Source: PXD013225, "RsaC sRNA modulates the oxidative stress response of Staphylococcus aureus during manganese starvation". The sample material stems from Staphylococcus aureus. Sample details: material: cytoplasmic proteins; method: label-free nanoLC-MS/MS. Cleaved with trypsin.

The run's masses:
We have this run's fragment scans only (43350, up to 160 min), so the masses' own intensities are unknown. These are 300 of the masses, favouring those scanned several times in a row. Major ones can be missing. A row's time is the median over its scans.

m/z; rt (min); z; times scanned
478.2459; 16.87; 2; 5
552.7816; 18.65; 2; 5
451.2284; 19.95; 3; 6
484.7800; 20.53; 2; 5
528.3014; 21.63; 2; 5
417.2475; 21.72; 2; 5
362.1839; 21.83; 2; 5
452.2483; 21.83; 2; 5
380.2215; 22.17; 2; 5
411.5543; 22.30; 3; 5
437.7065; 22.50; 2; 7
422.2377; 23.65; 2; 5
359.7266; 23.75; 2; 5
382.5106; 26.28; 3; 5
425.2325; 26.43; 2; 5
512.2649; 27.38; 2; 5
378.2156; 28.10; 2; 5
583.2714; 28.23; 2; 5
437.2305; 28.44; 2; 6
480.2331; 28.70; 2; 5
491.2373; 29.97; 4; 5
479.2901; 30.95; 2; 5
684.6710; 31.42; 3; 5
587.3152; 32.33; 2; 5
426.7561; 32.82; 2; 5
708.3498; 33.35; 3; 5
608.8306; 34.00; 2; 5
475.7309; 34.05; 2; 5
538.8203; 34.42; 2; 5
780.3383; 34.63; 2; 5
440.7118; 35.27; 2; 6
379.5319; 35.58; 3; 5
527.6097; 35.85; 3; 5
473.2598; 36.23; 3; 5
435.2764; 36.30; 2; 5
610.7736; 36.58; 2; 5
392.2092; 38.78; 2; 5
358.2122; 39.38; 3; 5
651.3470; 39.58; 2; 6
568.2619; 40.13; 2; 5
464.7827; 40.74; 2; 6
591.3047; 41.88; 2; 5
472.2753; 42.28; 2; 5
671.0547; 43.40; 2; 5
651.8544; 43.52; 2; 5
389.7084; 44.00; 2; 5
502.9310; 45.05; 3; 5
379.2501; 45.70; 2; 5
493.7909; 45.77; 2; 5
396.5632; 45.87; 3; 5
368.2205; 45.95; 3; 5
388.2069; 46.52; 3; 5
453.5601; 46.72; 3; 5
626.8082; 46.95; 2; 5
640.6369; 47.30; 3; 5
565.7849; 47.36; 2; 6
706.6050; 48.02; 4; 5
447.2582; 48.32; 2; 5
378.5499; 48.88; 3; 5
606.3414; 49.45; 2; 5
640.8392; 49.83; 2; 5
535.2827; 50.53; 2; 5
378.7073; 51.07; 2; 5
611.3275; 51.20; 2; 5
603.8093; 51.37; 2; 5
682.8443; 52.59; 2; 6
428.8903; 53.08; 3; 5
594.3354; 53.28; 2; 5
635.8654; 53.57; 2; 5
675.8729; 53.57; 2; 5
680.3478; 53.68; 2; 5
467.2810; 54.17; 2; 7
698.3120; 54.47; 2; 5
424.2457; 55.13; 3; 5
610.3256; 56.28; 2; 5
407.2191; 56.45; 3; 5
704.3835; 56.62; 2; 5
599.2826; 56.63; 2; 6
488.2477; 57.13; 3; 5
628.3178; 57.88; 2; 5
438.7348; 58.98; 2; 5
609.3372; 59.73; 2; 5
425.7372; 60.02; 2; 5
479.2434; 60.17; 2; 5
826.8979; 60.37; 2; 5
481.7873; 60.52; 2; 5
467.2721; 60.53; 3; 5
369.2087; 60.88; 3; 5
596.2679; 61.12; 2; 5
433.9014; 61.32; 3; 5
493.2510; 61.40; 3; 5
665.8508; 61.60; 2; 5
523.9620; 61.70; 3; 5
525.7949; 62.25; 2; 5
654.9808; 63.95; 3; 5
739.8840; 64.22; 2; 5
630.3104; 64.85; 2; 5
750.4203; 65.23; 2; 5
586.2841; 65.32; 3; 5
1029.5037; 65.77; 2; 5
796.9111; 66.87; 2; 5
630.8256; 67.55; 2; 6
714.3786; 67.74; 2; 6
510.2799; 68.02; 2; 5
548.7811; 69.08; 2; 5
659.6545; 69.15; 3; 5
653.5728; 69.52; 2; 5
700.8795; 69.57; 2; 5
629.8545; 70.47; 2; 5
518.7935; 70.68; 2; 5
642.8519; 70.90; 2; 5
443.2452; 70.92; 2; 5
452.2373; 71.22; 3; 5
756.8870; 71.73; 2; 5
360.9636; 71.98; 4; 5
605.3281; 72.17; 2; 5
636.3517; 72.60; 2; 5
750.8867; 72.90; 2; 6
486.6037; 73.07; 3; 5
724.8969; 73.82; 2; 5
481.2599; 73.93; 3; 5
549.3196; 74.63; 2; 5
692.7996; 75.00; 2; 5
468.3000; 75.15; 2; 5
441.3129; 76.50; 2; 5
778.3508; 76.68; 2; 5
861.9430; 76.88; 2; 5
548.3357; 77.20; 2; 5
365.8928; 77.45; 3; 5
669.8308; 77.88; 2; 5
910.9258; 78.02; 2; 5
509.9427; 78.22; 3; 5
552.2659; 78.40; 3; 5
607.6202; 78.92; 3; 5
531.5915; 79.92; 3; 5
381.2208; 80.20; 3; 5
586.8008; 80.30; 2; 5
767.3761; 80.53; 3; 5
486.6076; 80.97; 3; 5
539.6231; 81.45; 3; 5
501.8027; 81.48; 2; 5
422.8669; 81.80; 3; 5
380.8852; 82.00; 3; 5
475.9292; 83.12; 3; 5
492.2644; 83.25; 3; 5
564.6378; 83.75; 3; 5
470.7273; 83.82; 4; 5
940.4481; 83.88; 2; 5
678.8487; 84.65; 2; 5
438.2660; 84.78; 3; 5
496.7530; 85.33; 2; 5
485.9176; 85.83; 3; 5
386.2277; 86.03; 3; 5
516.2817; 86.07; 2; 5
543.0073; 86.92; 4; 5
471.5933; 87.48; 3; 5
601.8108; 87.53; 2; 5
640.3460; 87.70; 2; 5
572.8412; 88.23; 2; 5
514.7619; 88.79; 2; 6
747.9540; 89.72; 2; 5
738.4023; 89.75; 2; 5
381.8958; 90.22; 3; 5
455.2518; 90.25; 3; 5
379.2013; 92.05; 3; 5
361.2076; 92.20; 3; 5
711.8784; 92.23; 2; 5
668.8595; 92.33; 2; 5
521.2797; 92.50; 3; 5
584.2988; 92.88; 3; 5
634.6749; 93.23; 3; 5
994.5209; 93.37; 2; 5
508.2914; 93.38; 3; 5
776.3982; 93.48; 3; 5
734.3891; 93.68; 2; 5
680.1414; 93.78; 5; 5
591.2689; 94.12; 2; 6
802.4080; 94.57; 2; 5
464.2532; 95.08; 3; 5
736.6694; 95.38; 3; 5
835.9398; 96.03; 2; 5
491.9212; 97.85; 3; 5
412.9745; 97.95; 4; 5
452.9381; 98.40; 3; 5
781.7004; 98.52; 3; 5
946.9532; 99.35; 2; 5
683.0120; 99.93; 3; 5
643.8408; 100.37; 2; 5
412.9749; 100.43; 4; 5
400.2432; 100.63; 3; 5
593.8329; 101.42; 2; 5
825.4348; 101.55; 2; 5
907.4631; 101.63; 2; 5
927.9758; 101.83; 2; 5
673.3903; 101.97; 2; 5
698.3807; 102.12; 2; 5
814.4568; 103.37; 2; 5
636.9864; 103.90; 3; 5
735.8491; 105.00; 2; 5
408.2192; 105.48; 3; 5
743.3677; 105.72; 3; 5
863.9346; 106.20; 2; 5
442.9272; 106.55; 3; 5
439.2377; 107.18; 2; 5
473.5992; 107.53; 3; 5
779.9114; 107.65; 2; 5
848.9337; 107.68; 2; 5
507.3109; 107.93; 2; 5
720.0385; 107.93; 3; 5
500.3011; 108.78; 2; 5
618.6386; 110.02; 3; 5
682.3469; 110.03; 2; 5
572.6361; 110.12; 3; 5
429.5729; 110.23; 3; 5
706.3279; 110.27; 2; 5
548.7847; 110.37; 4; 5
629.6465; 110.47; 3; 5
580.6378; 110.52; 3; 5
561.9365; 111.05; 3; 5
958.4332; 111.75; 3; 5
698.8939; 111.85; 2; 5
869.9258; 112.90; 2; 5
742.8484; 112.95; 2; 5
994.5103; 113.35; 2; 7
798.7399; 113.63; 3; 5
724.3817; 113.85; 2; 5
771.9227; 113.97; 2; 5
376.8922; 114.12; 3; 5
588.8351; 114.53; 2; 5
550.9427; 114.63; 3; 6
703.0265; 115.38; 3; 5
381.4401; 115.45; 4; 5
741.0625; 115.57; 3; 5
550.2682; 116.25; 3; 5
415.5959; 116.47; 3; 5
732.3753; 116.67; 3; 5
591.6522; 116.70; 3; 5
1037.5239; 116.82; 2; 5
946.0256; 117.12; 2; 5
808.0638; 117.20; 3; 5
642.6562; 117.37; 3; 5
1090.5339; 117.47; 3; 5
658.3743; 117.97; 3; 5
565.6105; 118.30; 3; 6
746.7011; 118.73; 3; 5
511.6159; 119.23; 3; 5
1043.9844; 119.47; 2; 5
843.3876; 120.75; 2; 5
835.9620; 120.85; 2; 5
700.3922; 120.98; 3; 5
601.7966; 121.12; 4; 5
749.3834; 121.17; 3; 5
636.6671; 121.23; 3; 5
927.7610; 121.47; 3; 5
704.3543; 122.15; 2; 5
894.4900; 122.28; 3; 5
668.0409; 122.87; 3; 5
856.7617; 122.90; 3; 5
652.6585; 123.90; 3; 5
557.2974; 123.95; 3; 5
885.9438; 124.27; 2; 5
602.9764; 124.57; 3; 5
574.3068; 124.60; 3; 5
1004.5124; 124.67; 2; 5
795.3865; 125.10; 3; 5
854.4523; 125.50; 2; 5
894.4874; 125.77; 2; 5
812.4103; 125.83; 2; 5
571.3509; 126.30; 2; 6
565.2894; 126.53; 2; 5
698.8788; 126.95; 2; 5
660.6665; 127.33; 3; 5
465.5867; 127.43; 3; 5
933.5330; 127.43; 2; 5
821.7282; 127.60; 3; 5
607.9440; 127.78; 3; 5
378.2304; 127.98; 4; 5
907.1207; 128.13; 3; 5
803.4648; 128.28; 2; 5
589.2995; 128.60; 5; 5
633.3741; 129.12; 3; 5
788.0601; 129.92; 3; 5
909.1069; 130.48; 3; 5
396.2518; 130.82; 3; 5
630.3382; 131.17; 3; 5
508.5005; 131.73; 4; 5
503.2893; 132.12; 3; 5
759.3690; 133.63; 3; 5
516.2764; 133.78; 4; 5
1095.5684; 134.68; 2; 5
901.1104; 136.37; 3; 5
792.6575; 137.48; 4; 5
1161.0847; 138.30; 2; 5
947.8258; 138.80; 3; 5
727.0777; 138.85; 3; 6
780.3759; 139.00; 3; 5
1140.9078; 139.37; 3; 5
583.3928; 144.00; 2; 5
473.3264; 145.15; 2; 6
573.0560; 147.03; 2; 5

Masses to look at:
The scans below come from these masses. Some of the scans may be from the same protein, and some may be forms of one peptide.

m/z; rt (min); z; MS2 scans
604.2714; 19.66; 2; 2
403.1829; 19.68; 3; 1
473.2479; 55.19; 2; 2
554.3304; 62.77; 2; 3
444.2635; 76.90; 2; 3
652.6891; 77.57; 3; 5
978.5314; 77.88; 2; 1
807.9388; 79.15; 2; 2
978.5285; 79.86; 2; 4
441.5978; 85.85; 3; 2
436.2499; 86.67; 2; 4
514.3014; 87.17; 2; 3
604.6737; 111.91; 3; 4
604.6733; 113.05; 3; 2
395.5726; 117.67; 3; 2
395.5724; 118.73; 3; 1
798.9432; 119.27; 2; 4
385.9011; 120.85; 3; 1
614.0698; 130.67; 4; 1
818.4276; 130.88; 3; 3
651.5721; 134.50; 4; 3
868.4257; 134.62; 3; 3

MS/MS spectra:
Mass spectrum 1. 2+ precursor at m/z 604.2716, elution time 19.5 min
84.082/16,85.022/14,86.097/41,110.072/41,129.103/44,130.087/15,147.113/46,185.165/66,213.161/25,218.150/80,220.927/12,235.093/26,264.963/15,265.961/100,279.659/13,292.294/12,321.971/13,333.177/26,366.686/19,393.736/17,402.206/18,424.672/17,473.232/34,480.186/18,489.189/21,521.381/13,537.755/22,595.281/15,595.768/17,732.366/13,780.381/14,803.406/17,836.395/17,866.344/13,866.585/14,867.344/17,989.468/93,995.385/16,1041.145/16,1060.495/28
Top candidate: VIEHDQNHTD (98%)
Fragment matches:
235.093 → y2 +TD
866.344 → y7
995.385 → y8 +E
213.161 → b2 +VI
836.395 → b7
537.755 → b9(2+) +HT
424.672 → y7-H2O(2+)
489.189 → y8-H2O(2+)
185.165 → a2
86.097 → imm L/I
110.072 → imm H
Probably mixed in: TRSTTNAAADAK (2+, m/z 603.81): y1 147.113, y2 218.150, y3 333.177, b7 732.366, b8 803.406, b10 989.468

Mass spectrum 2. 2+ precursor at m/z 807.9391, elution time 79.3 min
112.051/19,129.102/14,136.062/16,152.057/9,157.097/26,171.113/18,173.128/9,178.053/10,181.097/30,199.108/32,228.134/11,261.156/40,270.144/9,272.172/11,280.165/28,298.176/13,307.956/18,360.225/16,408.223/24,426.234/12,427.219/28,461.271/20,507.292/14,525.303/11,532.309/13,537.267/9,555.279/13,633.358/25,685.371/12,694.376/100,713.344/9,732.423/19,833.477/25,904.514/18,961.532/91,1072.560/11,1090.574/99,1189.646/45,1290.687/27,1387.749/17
Top candidate: VGAPTVEGATVTATVNK (99%)
Fragment matches:
261.156 → y2 +NK
360.225 → y3 +V
461.271 → y4 +T
532.309 → y5 +A
633.358 → y6 +T
732.423 → y7 +V
833.477 → y8 +T
904.514 → y9 +A
961.532 → y10 +G
1090.574 → y11 +E
1189.646 → y12 +V
1290.687 → y13 +T
1387.749 → y14 +P
694.376 → y14(2+)
157.097 → b2 +VG
228.134 → b3 +A
426.234 → b5 +PT
525.303 → b6 +V
1072.560 → y11-H2O
685.371 → y14-H2O(2+)
408.223 → b5-H2O
507.292 → b6-H2O
129.102 → a2
171.113 → internal PT-CO
181.097 → internal PT-H2O
199.108 → internal PT
270.144 → internal APT
280.165 → internal PTV-H2O
298.176 → internal PTV
427.219 → internal PTVE
555.279 → internal PTVEGA

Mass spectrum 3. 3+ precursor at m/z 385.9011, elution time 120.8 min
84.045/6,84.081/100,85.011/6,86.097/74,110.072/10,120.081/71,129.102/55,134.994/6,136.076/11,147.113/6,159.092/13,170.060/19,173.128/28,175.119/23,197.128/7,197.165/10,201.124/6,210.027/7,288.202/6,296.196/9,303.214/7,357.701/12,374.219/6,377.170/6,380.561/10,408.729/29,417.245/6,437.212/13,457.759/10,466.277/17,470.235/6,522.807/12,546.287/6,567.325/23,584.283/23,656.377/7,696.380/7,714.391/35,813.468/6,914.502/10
Top candidate: KITVFTYKR (99%)
Fragment matches:
175.119 → y1 +R
303.214 → y2 +K
466.277 → y3 +Y
567.325 → y4 +T
714.391 → y5 +F
357.701 → y5(2+)
813.468 → y6 +V
914.502 → y7 +T
457.759 → y7(2+)
696.380 → y5-H2O
173.128 → internal TV-CO
201.124 → internal TV
84.081 → imm K-NH3
86.097 → imm L/I
120.081 → imm F
136.076 → imm Y

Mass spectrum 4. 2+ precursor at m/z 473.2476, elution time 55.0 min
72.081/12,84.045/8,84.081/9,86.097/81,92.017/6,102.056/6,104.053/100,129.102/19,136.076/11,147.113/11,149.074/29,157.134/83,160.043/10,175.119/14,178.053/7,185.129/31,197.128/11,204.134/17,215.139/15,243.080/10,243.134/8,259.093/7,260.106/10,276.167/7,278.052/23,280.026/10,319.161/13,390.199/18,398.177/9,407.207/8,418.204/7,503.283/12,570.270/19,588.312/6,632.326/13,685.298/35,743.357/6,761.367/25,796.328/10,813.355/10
Top candidate: ALEEIADGK (99%)
Fragment matches:
147.113 → y1 +K
204.134 → y2 +G
319.161 → y3 +D
390.199 → y4 +A
503.283 → y5 +I
632.326 → y6 +E
761.367 → y7 +E
185.129 → b2 +AL
129.102 → y1-H2O
743.357 → y7-H2O
157.134 → a2
215.139 → internal LE-CO
243.134 → internal LE
259.093 → internal EE
84.045 → imm E-H2O
84.081 → imm K-NH3
86.097 → imm L/I
102.056 → imm E

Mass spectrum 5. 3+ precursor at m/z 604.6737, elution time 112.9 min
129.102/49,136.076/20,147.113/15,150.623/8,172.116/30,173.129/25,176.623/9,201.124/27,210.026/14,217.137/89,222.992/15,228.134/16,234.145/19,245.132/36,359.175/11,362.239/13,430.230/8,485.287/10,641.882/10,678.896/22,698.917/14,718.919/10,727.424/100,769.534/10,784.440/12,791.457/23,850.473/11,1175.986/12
Top candidate: MLNPPLNQLTSQIKSK (90%)
Fragment matches:
147.113 → y1 +K
234.145 → y2 +S
362.239 → y3 +K
791.457 → y7
678.896 → y12(2+)
727.424 → y13(2+) +P
485.287 → y13(3+)
784.440 → y14(2+) +N
245.132 → b2 +ML
359.175 → b3 +N
129.102 → y1-H2O
217.137 → a2
228.134 → internal LN
430.230 → internal QLTS

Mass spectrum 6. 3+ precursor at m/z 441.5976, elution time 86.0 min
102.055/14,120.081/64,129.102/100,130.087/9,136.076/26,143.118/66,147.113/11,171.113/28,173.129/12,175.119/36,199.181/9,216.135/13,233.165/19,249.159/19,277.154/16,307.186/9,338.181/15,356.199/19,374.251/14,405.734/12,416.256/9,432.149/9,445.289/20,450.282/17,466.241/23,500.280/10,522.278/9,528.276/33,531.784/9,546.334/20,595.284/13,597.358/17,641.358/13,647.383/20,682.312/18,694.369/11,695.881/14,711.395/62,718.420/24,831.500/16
Top candidate: SKYLIATTAAKR (99%)
Fragment matches:
175.119 → y1 +R
374.251 → y3 +AK
445.289 → y4 +A
546.334 → y5 +T
647.383 → y6 +T
718.420 → y7 +A
831.500 → y8 +I
416.256 → y8(2+)
216.135 → b2 +SK
136.076 → imm Y

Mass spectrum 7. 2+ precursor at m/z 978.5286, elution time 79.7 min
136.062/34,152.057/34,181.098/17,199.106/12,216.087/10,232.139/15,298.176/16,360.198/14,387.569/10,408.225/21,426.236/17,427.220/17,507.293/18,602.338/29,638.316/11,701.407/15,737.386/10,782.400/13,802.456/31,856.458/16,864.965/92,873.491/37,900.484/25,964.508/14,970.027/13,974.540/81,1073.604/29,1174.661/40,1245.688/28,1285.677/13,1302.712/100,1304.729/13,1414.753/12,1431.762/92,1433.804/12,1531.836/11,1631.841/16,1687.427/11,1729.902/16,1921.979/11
Against scan 2, the neutral mass is about 341.18 Da heavier. Recurring here: that scan's b5. Shifted by that mass: that scan's y2 to 602.338 (y5 here), y3 to 701.407 (y6 here), y4 to 802.456 (y7 here), y5 to 873.491 (y8 here), y6 to 974.540 (y9 here).
Top candidate: VGAPTVEGATVTATVNKQGR (99%)
Fragment matches:
232.139 → y2 +GR
360.198 → y3 +Q
602.338 → y5 +NK
701.407 → y6 +V
802.456 → y7 +T
873.491 → y8 +A
974.540 → y9 +T
1073.604 → y10 +V
1174.661 → y11 +T
1245.688 → y12 +A
1302.712 → y13 +G
1431.762 → y14 +E
864.965 → y17(2+) +PTV
900.484 → y18(2+) +A
426.236 → b5
782.400 → b9
856.458 → y8-NH3
1285.677 → y13-NH3
408.225 → b5-H2O
507.293 → b6-H2O
964.508 → b11-H2O
970.027 → parent-NH3(2+)
181.098 → internal PT-H2O
199.106 → internal PT
298.176 → internal PTV
427.220 → internal PTVE

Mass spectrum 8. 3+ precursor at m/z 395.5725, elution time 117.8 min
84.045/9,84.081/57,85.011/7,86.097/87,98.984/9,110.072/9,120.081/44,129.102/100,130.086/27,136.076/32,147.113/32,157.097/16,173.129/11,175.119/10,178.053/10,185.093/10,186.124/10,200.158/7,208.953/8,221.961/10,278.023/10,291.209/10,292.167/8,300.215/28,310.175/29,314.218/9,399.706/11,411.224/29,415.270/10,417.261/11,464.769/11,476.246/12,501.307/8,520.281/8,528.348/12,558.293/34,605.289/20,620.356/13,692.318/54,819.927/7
Top candidate: GKKITVFTYK (99%)
Fragment matches:
147.113 → y1 +K
310.175 → y2 +Y
411.224 → y3 +T
558.293 → y4 +F
186.124 → b2 +GK
314.218 → b3 +K
528.348 → b5 +IT
129.102 → y1-H2O
130.086 → y1-NH3
292.167 → y2-H2O
84.081 → imm K-NH3
86.097 → imm L/I
120.081 → imm F
136.076 → imm Y

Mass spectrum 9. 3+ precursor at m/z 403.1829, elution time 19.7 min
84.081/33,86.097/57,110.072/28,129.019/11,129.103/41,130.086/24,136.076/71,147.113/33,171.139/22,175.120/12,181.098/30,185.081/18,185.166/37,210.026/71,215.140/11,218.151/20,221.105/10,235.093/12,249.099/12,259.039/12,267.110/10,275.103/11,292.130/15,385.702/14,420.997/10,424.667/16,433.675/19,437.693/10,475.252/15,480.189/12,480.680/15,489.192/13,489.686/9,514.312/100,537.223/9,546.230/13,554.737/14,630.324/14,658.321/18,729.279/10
Top candidate: VIEHDQNHTD (90%)
Fragment matches:
235.093 → y2 +TD
729.279 → y6
433.675 → y7(2+) +H
554.737 → y9(2+) +IE
424.667 → y7-H2O(2+)
489.192 → y8-H2O(2+)
489.686 → y8-NH3(2+)
546.230 → y9-NH3(2+)
185.166 → a2
86.097 → imm L/I
110.072 → imm H

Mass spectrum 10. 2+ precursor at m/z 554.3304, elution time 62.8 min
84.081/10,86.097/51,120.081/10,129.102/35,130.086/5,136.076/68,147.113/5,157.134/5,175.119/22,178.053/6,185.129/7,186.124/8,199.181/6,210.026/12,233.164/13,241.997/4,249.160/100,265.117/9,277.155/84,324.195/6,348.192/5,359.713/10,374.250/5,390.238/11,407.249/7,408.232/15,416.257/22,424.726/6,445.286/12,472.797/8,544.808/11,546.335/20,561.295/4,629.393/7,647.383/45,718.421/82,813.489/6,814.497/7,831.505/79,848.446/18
Relative to scan 6, this peptide measures about 215.12 Da lighter. Recurring here: scan 6's y1, y3, y4, y5, y6, y7, y8 and y8(2+).
Top candidate: YLIATTAAKR (99%)
Fragment matches:
175.119 → y1 +R
374.250 → y3 +AK
445.286 → y4 +A
546.335 → y5 +T
647.383 → y6 +T
324.195 → y6(2+)
718.421 → y7 +A
359.713 → y7(2+)
831.505 → y8 +I
416.257 → y8(2+)
472.797 → y9(2+) +L
277.155 → b2 +YL
390.238 → b3 +I
813.489 → y8-H2O
407.249 → y8-H2O(2+)
249.160 → a2
157.134 → internal IA-CO
185.129 → internal IA
84.081 → imm K-NH3
86.097 → imm L/I
136.076 → imm Y

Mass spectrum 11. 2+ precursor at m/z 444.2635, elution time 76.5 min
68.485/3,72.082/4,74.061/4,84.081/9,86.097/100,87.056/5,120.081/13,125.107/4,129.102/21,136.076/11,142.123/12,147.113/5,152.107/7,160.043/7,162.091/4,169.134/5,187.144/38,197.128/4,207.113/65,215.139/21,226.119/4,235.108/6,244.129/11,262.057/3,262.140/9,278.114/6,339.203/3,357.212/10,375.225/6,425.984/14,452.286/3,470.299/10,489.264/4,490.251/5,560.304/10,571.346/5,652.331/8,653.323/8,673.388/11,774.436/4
Top candidate: LTIDKINA (99%)
Fragment matches:
560.304 → y5
673.388 → y6 +I
774.436 → y7 +T
215.139 → b2 +LT
571.346 → b5 +IDK
197.128 → b2-H2O
187.144 → a2
244.129 → internal DK
357.212 → internal IDK
470.299 → internal IDKI
74.061 → imm T
84.081 → imm K-NH3
86.097 → imm L/I
87.056 → imm N

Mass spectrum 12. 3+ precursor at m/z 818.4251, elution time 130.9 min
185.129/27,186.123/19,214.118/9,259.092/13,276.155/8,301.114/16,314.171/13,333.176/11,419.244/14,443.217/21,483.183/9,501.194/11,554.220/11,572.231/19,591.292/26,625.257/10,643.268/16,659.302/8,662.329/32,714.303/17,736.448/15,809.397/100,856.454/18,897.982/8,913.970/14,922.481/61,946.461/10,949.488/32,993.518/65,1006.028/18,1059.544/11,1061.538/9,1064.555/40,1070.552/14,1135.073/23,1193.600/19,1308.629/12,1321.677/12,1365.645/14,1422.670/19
Top candidate: ALEEIADGKIRPVISSDYYGKE (90%)
Fragment matches:
276.155 → y2 +KE
333.176 → y3 +G
659.302 → y5 +YY
856.454 → y15(2+)
913.970 → y16(2+) +D
949.488 → y17(2+) +A
1006.028 → y18(2+) +I
1070.552 → y19(2+) +E
1135.073 → y20(2+) +E
185.129 → b2 +AL
314.171 → b3 +E
443.217 → b4 +E
897.982 → b17(2+)
1061.538 → y19-H2O(2+)

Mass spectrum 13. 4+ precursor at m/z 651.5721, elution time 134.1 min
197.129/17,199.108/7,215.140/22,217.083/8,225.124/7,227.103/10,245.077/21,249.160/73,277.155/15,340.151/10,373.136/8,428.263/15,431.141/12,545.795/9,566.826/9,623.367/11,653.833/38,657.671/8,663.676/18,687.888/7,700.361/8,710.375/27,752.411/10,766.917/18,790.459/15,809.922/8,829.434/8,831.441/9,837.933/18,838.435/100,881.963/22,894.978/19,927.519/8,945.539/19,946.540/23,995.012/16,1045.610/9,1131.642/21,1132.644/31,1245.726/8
Top candidate: EIDEQPETELLSEYHSFKPVGR (90%)
Fragment matches:
428.263 → y4
790.459 → y7 +SFK
927.519 → y8 +H
545.795 → y9(2+) +Y
653.833 → y11(2+) +SE
710.375 → y12(2+) +L
766.917 → y13(2+) +L
831.441 → y14(2+) +E
881.963 → y15(2+) +T
995.012 → y17(2+) +PE
663.676 → y17(3+)
225.124 → b2-H2O
340.151 → b3-H2O
215.140 → a2
373.136 → internal DEQ

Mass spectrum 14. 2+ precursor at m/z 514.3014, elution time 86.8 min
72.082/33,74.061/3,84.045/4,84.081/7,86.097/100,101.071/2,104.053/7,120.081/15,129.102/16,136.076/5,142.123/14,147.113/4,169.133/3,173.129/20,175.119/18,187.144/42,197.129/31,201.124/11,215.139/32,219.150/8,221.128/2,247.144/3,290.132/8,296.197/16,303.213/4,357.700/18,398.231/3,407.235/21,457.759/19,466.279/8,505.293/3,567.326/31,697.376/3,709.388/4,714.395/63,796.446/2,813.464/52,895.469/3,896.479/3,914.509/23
Compared with scan 3, the neutral mass is about 128.09 Da lighter. The peaks in common include that scan's y2, y3, y4, y5, y5(2+), y6, y7 and y7(2+).
Top candidate: ITVFTYKR (99%)
Fragment matches:
175.119 → y1 +R
303.213 → y2 +K
466.279 → y3 +Y
567.326 → y4 +T
714.395 → y5 +F
357.700 → y5(2+)
813.464 → y6 +V
407.235 → y6(2+)
914.509 → y7 +T
457.759 → y7(2+)
215.139 → b2 +IT
398.231 → y6-H2O(2+)
197.129 → b2-H2O
296.197 → b3-H2O
187.144 → a2
505.293 → parent-H2O(2+)
173.129 → internal TV-CO
201.124 → internal TV
219.150 → internal VF-CO
247.144 → internal VF
72.082 → imm V
74.061 → imm T
84.081 → imm K-NH3
86.097 → imm L/I
120.081 → imm F
136.076 → imm Y

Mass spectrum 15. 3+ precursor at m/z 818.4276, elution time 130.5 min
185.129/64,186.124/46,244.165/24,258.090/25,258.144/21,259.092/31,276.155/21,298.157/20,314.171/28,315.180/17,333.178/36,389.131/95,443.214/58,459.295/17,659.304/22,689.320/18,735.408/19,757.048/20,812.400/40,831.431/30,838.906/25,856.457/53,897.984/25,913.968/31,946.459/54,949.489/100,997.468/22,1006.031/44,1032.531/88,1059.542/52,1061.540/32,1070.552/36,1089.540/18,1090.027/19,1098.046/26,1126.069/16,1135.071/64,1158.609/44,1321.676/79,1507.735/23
The same precursor as scan 12 and at about the same time. Shared peaks include scan 12's y3, y5, y15(2+), y16(2+), y17(2+), y18(2+), y19(2+) and y20(2+).
Top candidate: ALEEIADGKIRPVISSDYYGKE (90%)
Fragment matches:
276.155 → y2 +KE
333.178 → y3 +G
659.304 → y5 +YY
856.457 → y15(2+)
913.968 → y16(2+) +D
949.489 → y17(2+) +A
1006.031 → y18(2+) +I
1070.552 → y19(2+) +E
1135.071 → y20(2+) +E
757.048 → y20(3+)
185.129 → b2 +AL
314.171 → b3 +E
443.214 → b4 +E
897.984 → b17(2+)
258.144 → y2-H2O
1061.540 → y19-H2O(2+)
1126.069 → y20-H2O(2+)
186.124 → internal GK
259.092 → internal EE

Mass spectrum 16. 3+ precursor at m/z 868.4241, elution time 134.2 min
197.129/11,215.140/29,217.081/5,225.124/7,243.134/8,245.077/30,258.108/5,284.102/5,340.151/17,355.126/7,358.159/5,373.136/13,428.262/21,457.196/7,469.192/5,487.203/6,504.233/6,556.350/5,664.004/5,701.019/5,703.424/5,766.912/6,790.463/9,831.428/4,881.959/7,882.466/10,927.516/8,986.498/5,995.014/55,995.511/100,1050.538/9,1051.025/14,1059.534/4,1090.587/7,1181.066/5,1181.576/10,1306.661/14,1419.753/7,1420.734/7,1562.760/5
Same neutral mass as scan 13, at another charge and at about the same time. The peaks in common include that scan's y4, y7, y8, y13(2+), y14(2+), y15(2+) and y17(2+).
Top candidate: EIDEQPETELLSEYHSFKPVGR (99%)
Fragment matches:
428.262 → y4
556.350 → y5 +K
703.424 → y6 +F
790.463 → y7 +S
927.516 → y8 +H
1090.587 → y9 +Y
1306.661 → y11 +SE
1419.753 → y12 +L
766.912 → y13(2+) +L
831.428 → y14(2+) +E
881.959 → y15(2+) +T
995.014 → y17(2+) +PE
1181.066 → y20(2+) +DEQ
243.134 → b2 +EI
358.159 → b3 +D
487.203 → b4 +E
986.498 → y17-NH3(2+)
1050.538 → y18-NH3(2+)
225.124 → b2-H2O
340.151 → b3-H2O
469.192 → b4-H2O
215.140 → a2
197.129 → internal PV
217.081 → internal SE
245.077 → internal DE
258.108 → internal EQ
355.126 → internal DEQ-H2O
373.136 → internal DEQ
457.196 → internal PETE
882.466 → y15(2+) iso1
995.511 → y17(2+) iso1
1181.576 → y20(2+) iso1

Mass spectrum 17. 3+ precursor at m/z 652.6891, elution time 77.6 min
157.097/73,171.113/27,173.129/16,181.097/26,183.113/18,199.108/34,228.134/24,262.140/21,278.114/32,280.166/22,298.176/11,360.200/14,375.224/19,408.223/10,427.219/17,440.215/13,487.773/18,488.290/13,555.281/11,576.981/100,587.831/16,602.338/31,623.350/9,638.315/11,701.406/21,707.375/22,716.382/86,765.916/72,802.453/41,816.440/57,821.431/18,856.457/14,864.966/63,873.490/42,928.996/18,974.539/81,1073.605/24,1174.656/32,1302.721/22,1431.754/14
Same neutral mass as scan 7, in a different charge state, but 2 min earlier. Shared peaks include that scan's y7, y8, y9, y10, y11, y13, y14 and y17(2+).
Top candidate: VGAPTVEGATVTATVNKQGR (99%)
Fragment matches:
360.200 → y3 +QGR
488.290 → y4 +K
602.338 → y5 +N
701.406 → y6 +V
802.453 → y7 +T
873.490 → y8 +A
974.539 → y9 +T
487.773 → y9(2+)
1073.605 → y10 +V
1174.656 → y11 +T
587.831 → y11(2+)
623.350 → y12(2+) +A
1302.721 → y13 +G
1431.754 → y14 +E
716.382 → y14(2+)
765.916 → y15(2+) +V
816.440 → y16(2+) +T
864.966 → y17(2+) +P
576.981 → y17(3+)
928.996 → y19(2+) +GA
157.097 → b2 +VG
228.134 → b3 +A
856.457 → y8-NH3
707.375 → y14-H2O(2+)
408.223 → b5-H2O
171.113 → internal PT-CO
181.097 → internal PT-H2O
199.108 → internal PT
280.166 → internal PTV-H2O
298.176 → internal PTV
427.219 → internal PTVE
555.281 → internal PTVEGA

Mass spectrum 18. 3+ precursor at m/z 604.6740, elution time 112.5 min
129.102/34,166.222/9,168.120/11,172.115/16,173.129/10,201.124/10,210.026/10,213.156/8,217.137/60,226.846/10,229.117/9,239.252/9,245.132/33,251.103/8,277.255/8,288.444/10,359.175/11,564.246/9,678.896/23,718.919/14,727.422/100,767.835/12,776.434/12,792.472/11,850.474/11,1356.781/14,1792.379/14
Same precursor as scan 5 and at about the same time. Recurring here: scan 5's b2, b3, y12(2+) and y13(2+).
Top candidate: MLNPPLNQLTSQIKSK (60%); alternatively another sequence or form (40%)
Fragment matches:
1356.781 → y12
678.896 → y12(2+)
727.422 → y13(2+) +P
245.132 → b2 +ML
359.175 → b3 +N
129.102 → y1-H2O
217.137 → a2

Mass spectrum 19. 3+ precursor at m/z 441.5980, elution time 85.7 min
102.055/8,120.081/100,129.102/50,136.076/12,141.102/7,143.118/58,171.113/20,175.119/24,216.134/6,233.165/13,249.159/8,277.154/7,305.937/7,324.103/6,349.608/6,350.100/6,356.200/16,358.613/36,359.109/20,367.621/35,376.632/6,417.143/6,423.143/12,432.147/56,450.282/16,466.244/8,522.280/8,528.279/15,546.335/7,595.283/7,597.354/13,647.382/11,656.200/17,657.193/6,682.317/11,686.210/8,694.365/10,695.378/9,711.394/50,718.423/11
Same precursor as scan 6 and at about the same time. Shared peaks include scan 6's b2, y1, y5, y6 and y7.
Top candidate: SKYLIATTAAKR (90%)
Fragment matches:
175.119 → y1 +R
546.335 → y5
647.382 → y6 +T
718.423 → y7 +A
216.134 → b2 +SK
136.076 → imm Y

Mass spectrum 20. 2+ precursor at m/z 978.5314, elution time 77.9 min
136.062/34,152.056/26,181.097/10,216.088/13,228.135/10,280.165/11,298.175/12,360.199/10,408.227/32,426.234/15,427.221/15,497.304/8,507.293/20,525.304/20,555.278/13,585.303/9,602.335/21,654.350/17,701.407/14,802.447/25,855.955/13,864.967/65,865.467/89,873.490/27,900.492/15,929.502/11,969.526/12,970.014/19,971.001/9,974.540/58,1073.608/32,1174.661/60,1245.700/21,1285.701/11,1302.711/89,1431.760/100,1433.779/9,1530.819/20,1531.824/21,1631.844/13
The same neutral mass as scan 17, at another charge and at about the same time. Shared peaks include scan 17's y7, y8, y9, y10, y11, y13, y14 and y17(2+).
Top candidate: VGAPTVEGATVTATVNKQGR (99%)
Fragment matches:
360.199 → y3 +QGR
602.335 → y5 +NK
701.407 → y6 +V
802.447 → y7 +T
873.490 → y8 +A
974.540 → y9 +T
1073.608 → y10 +V
1174.661 → y11 +T
1245.700 → y12 +A
1302.711 → y13 +G
1431.760 → y14 +E
1530.819 → y15 +V
864.967 → y17(2+) +PT
900.492 → y18(2+) +A
228.135 → b3 +VGA
426.234 → b5 +PT
525.304 → b6 +V
654.350 → b7 +E
585.303 → y5-NH3
1285.701 → y13-NH3
855.955 → y17-H2O(2+)
408.227 → b5-H2O
507.293 → b6-H2O
969.526 → parent-H2O(2+)
970.014 → parent-NH3(2+)
280.165 → internal PTV-H2O
298.175 → internal PTV
427.221 → internal PTVE
555.278 → internal PTVEGA
865.467 → y17(2+) iso1
1531.824 → y15 iso1

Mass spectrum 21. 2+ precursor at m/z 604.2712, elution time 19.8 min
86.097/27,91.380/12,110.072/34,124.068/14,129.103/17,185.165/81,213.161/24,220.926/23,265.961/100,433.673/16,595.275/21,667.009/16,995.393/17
Top candidate: VIEHDQNHTD (60%); alternatively another sequence or form (40%)
Fragment matches:
433.673 → y7(2+)
995.393 → y8 +E
213.161 → b2 +VI
185.165 → a2
595.275 → parent-H2O(2+)
86.097 → imm L/I
110.072 → imm H

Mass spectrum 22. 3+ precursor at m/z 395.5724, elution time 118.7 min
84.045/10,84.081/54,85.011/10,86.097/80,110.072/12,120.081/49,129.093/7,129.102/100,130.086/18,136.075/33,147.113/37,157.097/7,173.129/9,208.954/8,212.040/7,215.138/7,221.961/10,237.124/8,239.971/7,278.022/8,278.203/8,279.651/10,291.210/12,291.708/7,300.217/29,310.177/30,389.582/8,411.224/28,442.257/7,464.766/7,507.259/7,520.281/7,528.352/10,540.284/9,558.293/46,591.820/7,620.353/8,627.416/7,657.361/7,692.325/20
The same precursor as scan 8. Shared peaks include that scan's b5, y1, y2, y3 and y4.
Top candidate: GKKITVFTYK (99%)
Fragment matches:
147.113 → y1 +K
310.177 → y2 +Y
411.224 → y3 +T
558.293 → y4 +F
279.651 → y4(2+)
657.361 → y5 +V
528.352 → b5
627.416 → b6 +V
129.102 → y1-H2O
130.086 → y1-NH3
540.284 → y4-H2O
215.138 → internal IT
84.081 → imm K-NH3
86.097 → imm L/I
120.081 → imm F
136.075 → imm Y

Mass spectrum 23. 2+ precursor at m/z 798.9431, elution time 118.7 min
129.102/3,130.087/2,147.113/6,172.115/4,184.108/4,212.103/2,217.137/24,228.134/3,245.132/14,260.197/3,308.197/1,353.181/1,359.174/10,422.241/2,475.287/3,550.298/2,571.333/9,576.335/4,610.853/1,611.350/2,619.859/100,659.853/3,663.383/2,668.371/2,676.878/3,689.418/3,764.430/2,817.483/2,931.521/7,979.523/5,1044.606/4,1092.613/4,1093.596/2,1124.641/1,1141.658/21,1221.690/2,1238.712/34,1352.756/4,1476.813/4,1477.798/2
Compared with scan 5, the neutral mass is about 215.13 Da lighter. The peaks in common include that scan's b2, b3 and y1. Shifted by that mass, divided by the ion's charge: that scan's y7 to 576.335 (y5 here), y12(2+) to 571.333 (y10(2+) here), y13(2+) to 619.859 (y11(2+) here), y14(2+) to 676.878 (y12(2+) here).
Top candidate: MLNPPLNQLTSQIK (99%)
Fragment matches:
147.113 → y1 +K
260.197 → y2 +I
475.287 → y4 +SQ
576.335 → y5 +T
689.418 → y6 +L
817.483 → y7 +Q
931.521 → y8 +N
1044.606 → y9 +L
1141.658 → y10 +P
571.333 → y10(2+)
1238.712 → y11 +P
619.859 → y11(2+)
1352.756 → y12 +N
676.878 → y12(2+)
245.132 → b2 +ML
359.174 → b3 +N
129.102 → y1-H2O
130.087 → y1-NH3
1124.641 → y10-NH3
1221.690 → y11-NH3
610.853 → y11-H2O(2+)
611.350 → y11-NH3(2+)
668.371 → y12-NH3(2+)
217.137 → a2
184.108 → internal NP-CO
212.103 → internal NP
228.134 → internal LN
308.197 → internal PPL
422.241 → internal LNPP
550.298 → internal PPLNQ
663.383 → internal PPLNQL

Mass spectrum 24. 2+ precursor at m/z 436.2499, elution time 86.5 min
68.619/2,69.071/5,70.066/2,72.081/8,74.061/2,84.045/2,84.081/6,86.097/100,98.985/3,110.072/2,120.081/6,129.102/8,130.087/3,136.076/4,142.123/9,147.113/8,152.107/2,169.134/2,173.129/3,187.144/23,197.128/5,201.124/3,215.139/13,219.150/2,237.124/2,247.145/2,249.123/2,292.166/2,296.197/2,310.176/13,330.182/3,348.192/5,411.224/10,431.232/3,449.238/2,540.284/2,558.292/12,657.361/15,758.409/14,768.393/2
Against scan 14, this peptide measures about 156.10 Da lighter. Shared peaks include scan 14's b2. Shifted by that mass: scan 14's y2 to 147.113 (y1 here), y3 to 310.176 (y2 here), y4 to 411.224 (y3 here), y5 to 558.292 (y4 here), y6 to 657.361 (y5 here).
Top candidate: ITVFTYK (99%)
Fragment matches:
147.113 → y1 +K
310.176 → y2 +Y
411.224 → y3 +T
558.292 → y4 +F
657.361 → y5 +V
758.409 → y6 +T
215.139 → b2 +IT
129.102 → y1-H2O
130.087 → y1-NH3
292.166 → y2-H2O
540.284 → y4-H2O
197.128 → b2-H2O
296.197 → b3-H2O
187.144 → a2
173.129 → internal TV-CO
201.124 → internal TV
219.150 → internal VF-CO
247.145 → internal VF
249.123 → internal FT
330.182 → internal TVF-H2O
348.192 → internal TVF
449.238 → internal TVFT
72.081 → imm V
74.061 → imm T
84.081 → imm K-NH3
86.097 → imm L/I
120.081 → imm F
136.076 → imm Y

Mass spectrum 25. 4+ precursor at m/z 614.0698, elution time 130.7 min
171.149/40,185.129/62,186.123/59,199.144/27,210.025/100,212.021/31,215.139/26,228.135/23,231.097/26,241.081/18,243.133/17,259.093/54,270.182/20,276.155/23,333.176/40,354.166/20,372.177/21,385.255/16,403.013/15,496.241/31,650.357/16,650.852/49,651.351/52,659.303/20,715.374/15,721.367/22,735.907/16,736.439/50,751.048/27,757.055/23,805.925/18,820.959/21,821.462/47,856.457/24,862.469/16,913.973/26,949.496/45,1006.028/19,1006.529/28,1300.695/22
Same neutral mass as scan 12, in a different charge state and at about the same time. Shared peaks include scan 12's b2, y2, y3, y5, y15(2+), y16(2+), y17(2+) and y18(2+).
Top candidate: ALEEIADGKIRPVISSDYYGKE (90%)
Fragment matches:
276.155 → y2 +KE
333.176 → y3 +G
496.241 → y4 +Y
659.303 → y5 +Y
856.457 → y15(2+)
913.973 → y16(2+) +D
949.496 → y17(2+) +A
1006.028 → y18(2+) +I
757.055 → y20(3+) +EE
185.129 → b2 +AL
354.166 → internal LEE-H2O
372.177 → internal LEE
1006.529 → y18(2+) iso1

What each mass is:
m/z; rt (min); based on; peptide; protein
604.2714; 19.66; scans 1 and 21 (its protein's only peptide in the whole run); VIEHDQNHTD; mnhF1 (rests on one peptide)
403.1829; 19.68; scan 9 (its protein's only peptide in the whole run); VIEHDQNHTD; mnhF1 (rests on one peptide)
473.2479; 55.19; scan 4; ALEEIADGK; rpoZ
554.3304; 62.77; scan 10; YLIATTAAKR; rpoZ
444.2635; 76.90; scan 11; LTIDKINA; rplU
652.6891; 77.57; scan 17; VGAPTVEGATVTATVNKQGR; rplU
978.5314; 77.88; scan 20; VGAPTVEGATVTATVNKQGR; rplU
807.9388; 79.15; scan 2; VGAPTVEGATVTATVNK; rplU
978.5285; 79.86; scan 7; VGAPTVEGATVTATVNKQGR; rplU
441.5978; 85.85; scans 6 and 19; SKYLIATTAAKR; rpoZ
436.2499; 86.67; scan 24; ITVFTYK; rplU
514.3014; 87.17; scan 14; ITVFTYKR; rplU
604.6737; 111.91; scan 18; MLNPPLNQLTSQIKSK (uncertain); rpoZ, if the peptide is right
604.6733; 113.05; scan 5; MLNPPLNQLTSQIKSK; rpoZ
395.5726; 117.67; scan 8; GKKITVFTYK; rplU
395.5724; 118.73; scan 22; GKKITVFTYK; rplU
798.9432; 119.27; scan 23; MLNPPLNQLTSQIK; rpoZ
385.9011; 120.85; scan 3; KITVFTYKR; rplU
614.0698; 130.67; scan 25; ALEEIADGKIRPVISSDYYGKE; rpoZ
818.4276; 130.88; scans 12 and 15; ALEEIADGKIRPVISSDYYGKE; rpoZ
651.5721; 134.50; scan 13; EIDEQPETELLSEYHSFKPVGR; rpoZ
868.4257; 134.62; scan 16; EIDEQPETELLSEYHSFKPVGR; rpoZ

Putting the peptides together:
- Scans 2, 3, 7, 8, 11, 14, 17, 20, 22 and 24: 7 peptides of Large ribosomal subunit protein bL21 (rplU, Q93EP0). These scans cover residues 48-78 and 95-102 of its 102 residues.
- Scans 4, 5, 6, 10, 12, 13, 15, 16, 19, 23 and 25: 7 peptides of DNA-directed RNA polymerase subunit omega (rpoZ, P66725). These scans cover residues 1-26 and 29-72 of its 72 residues. Scan 18 may belong here too.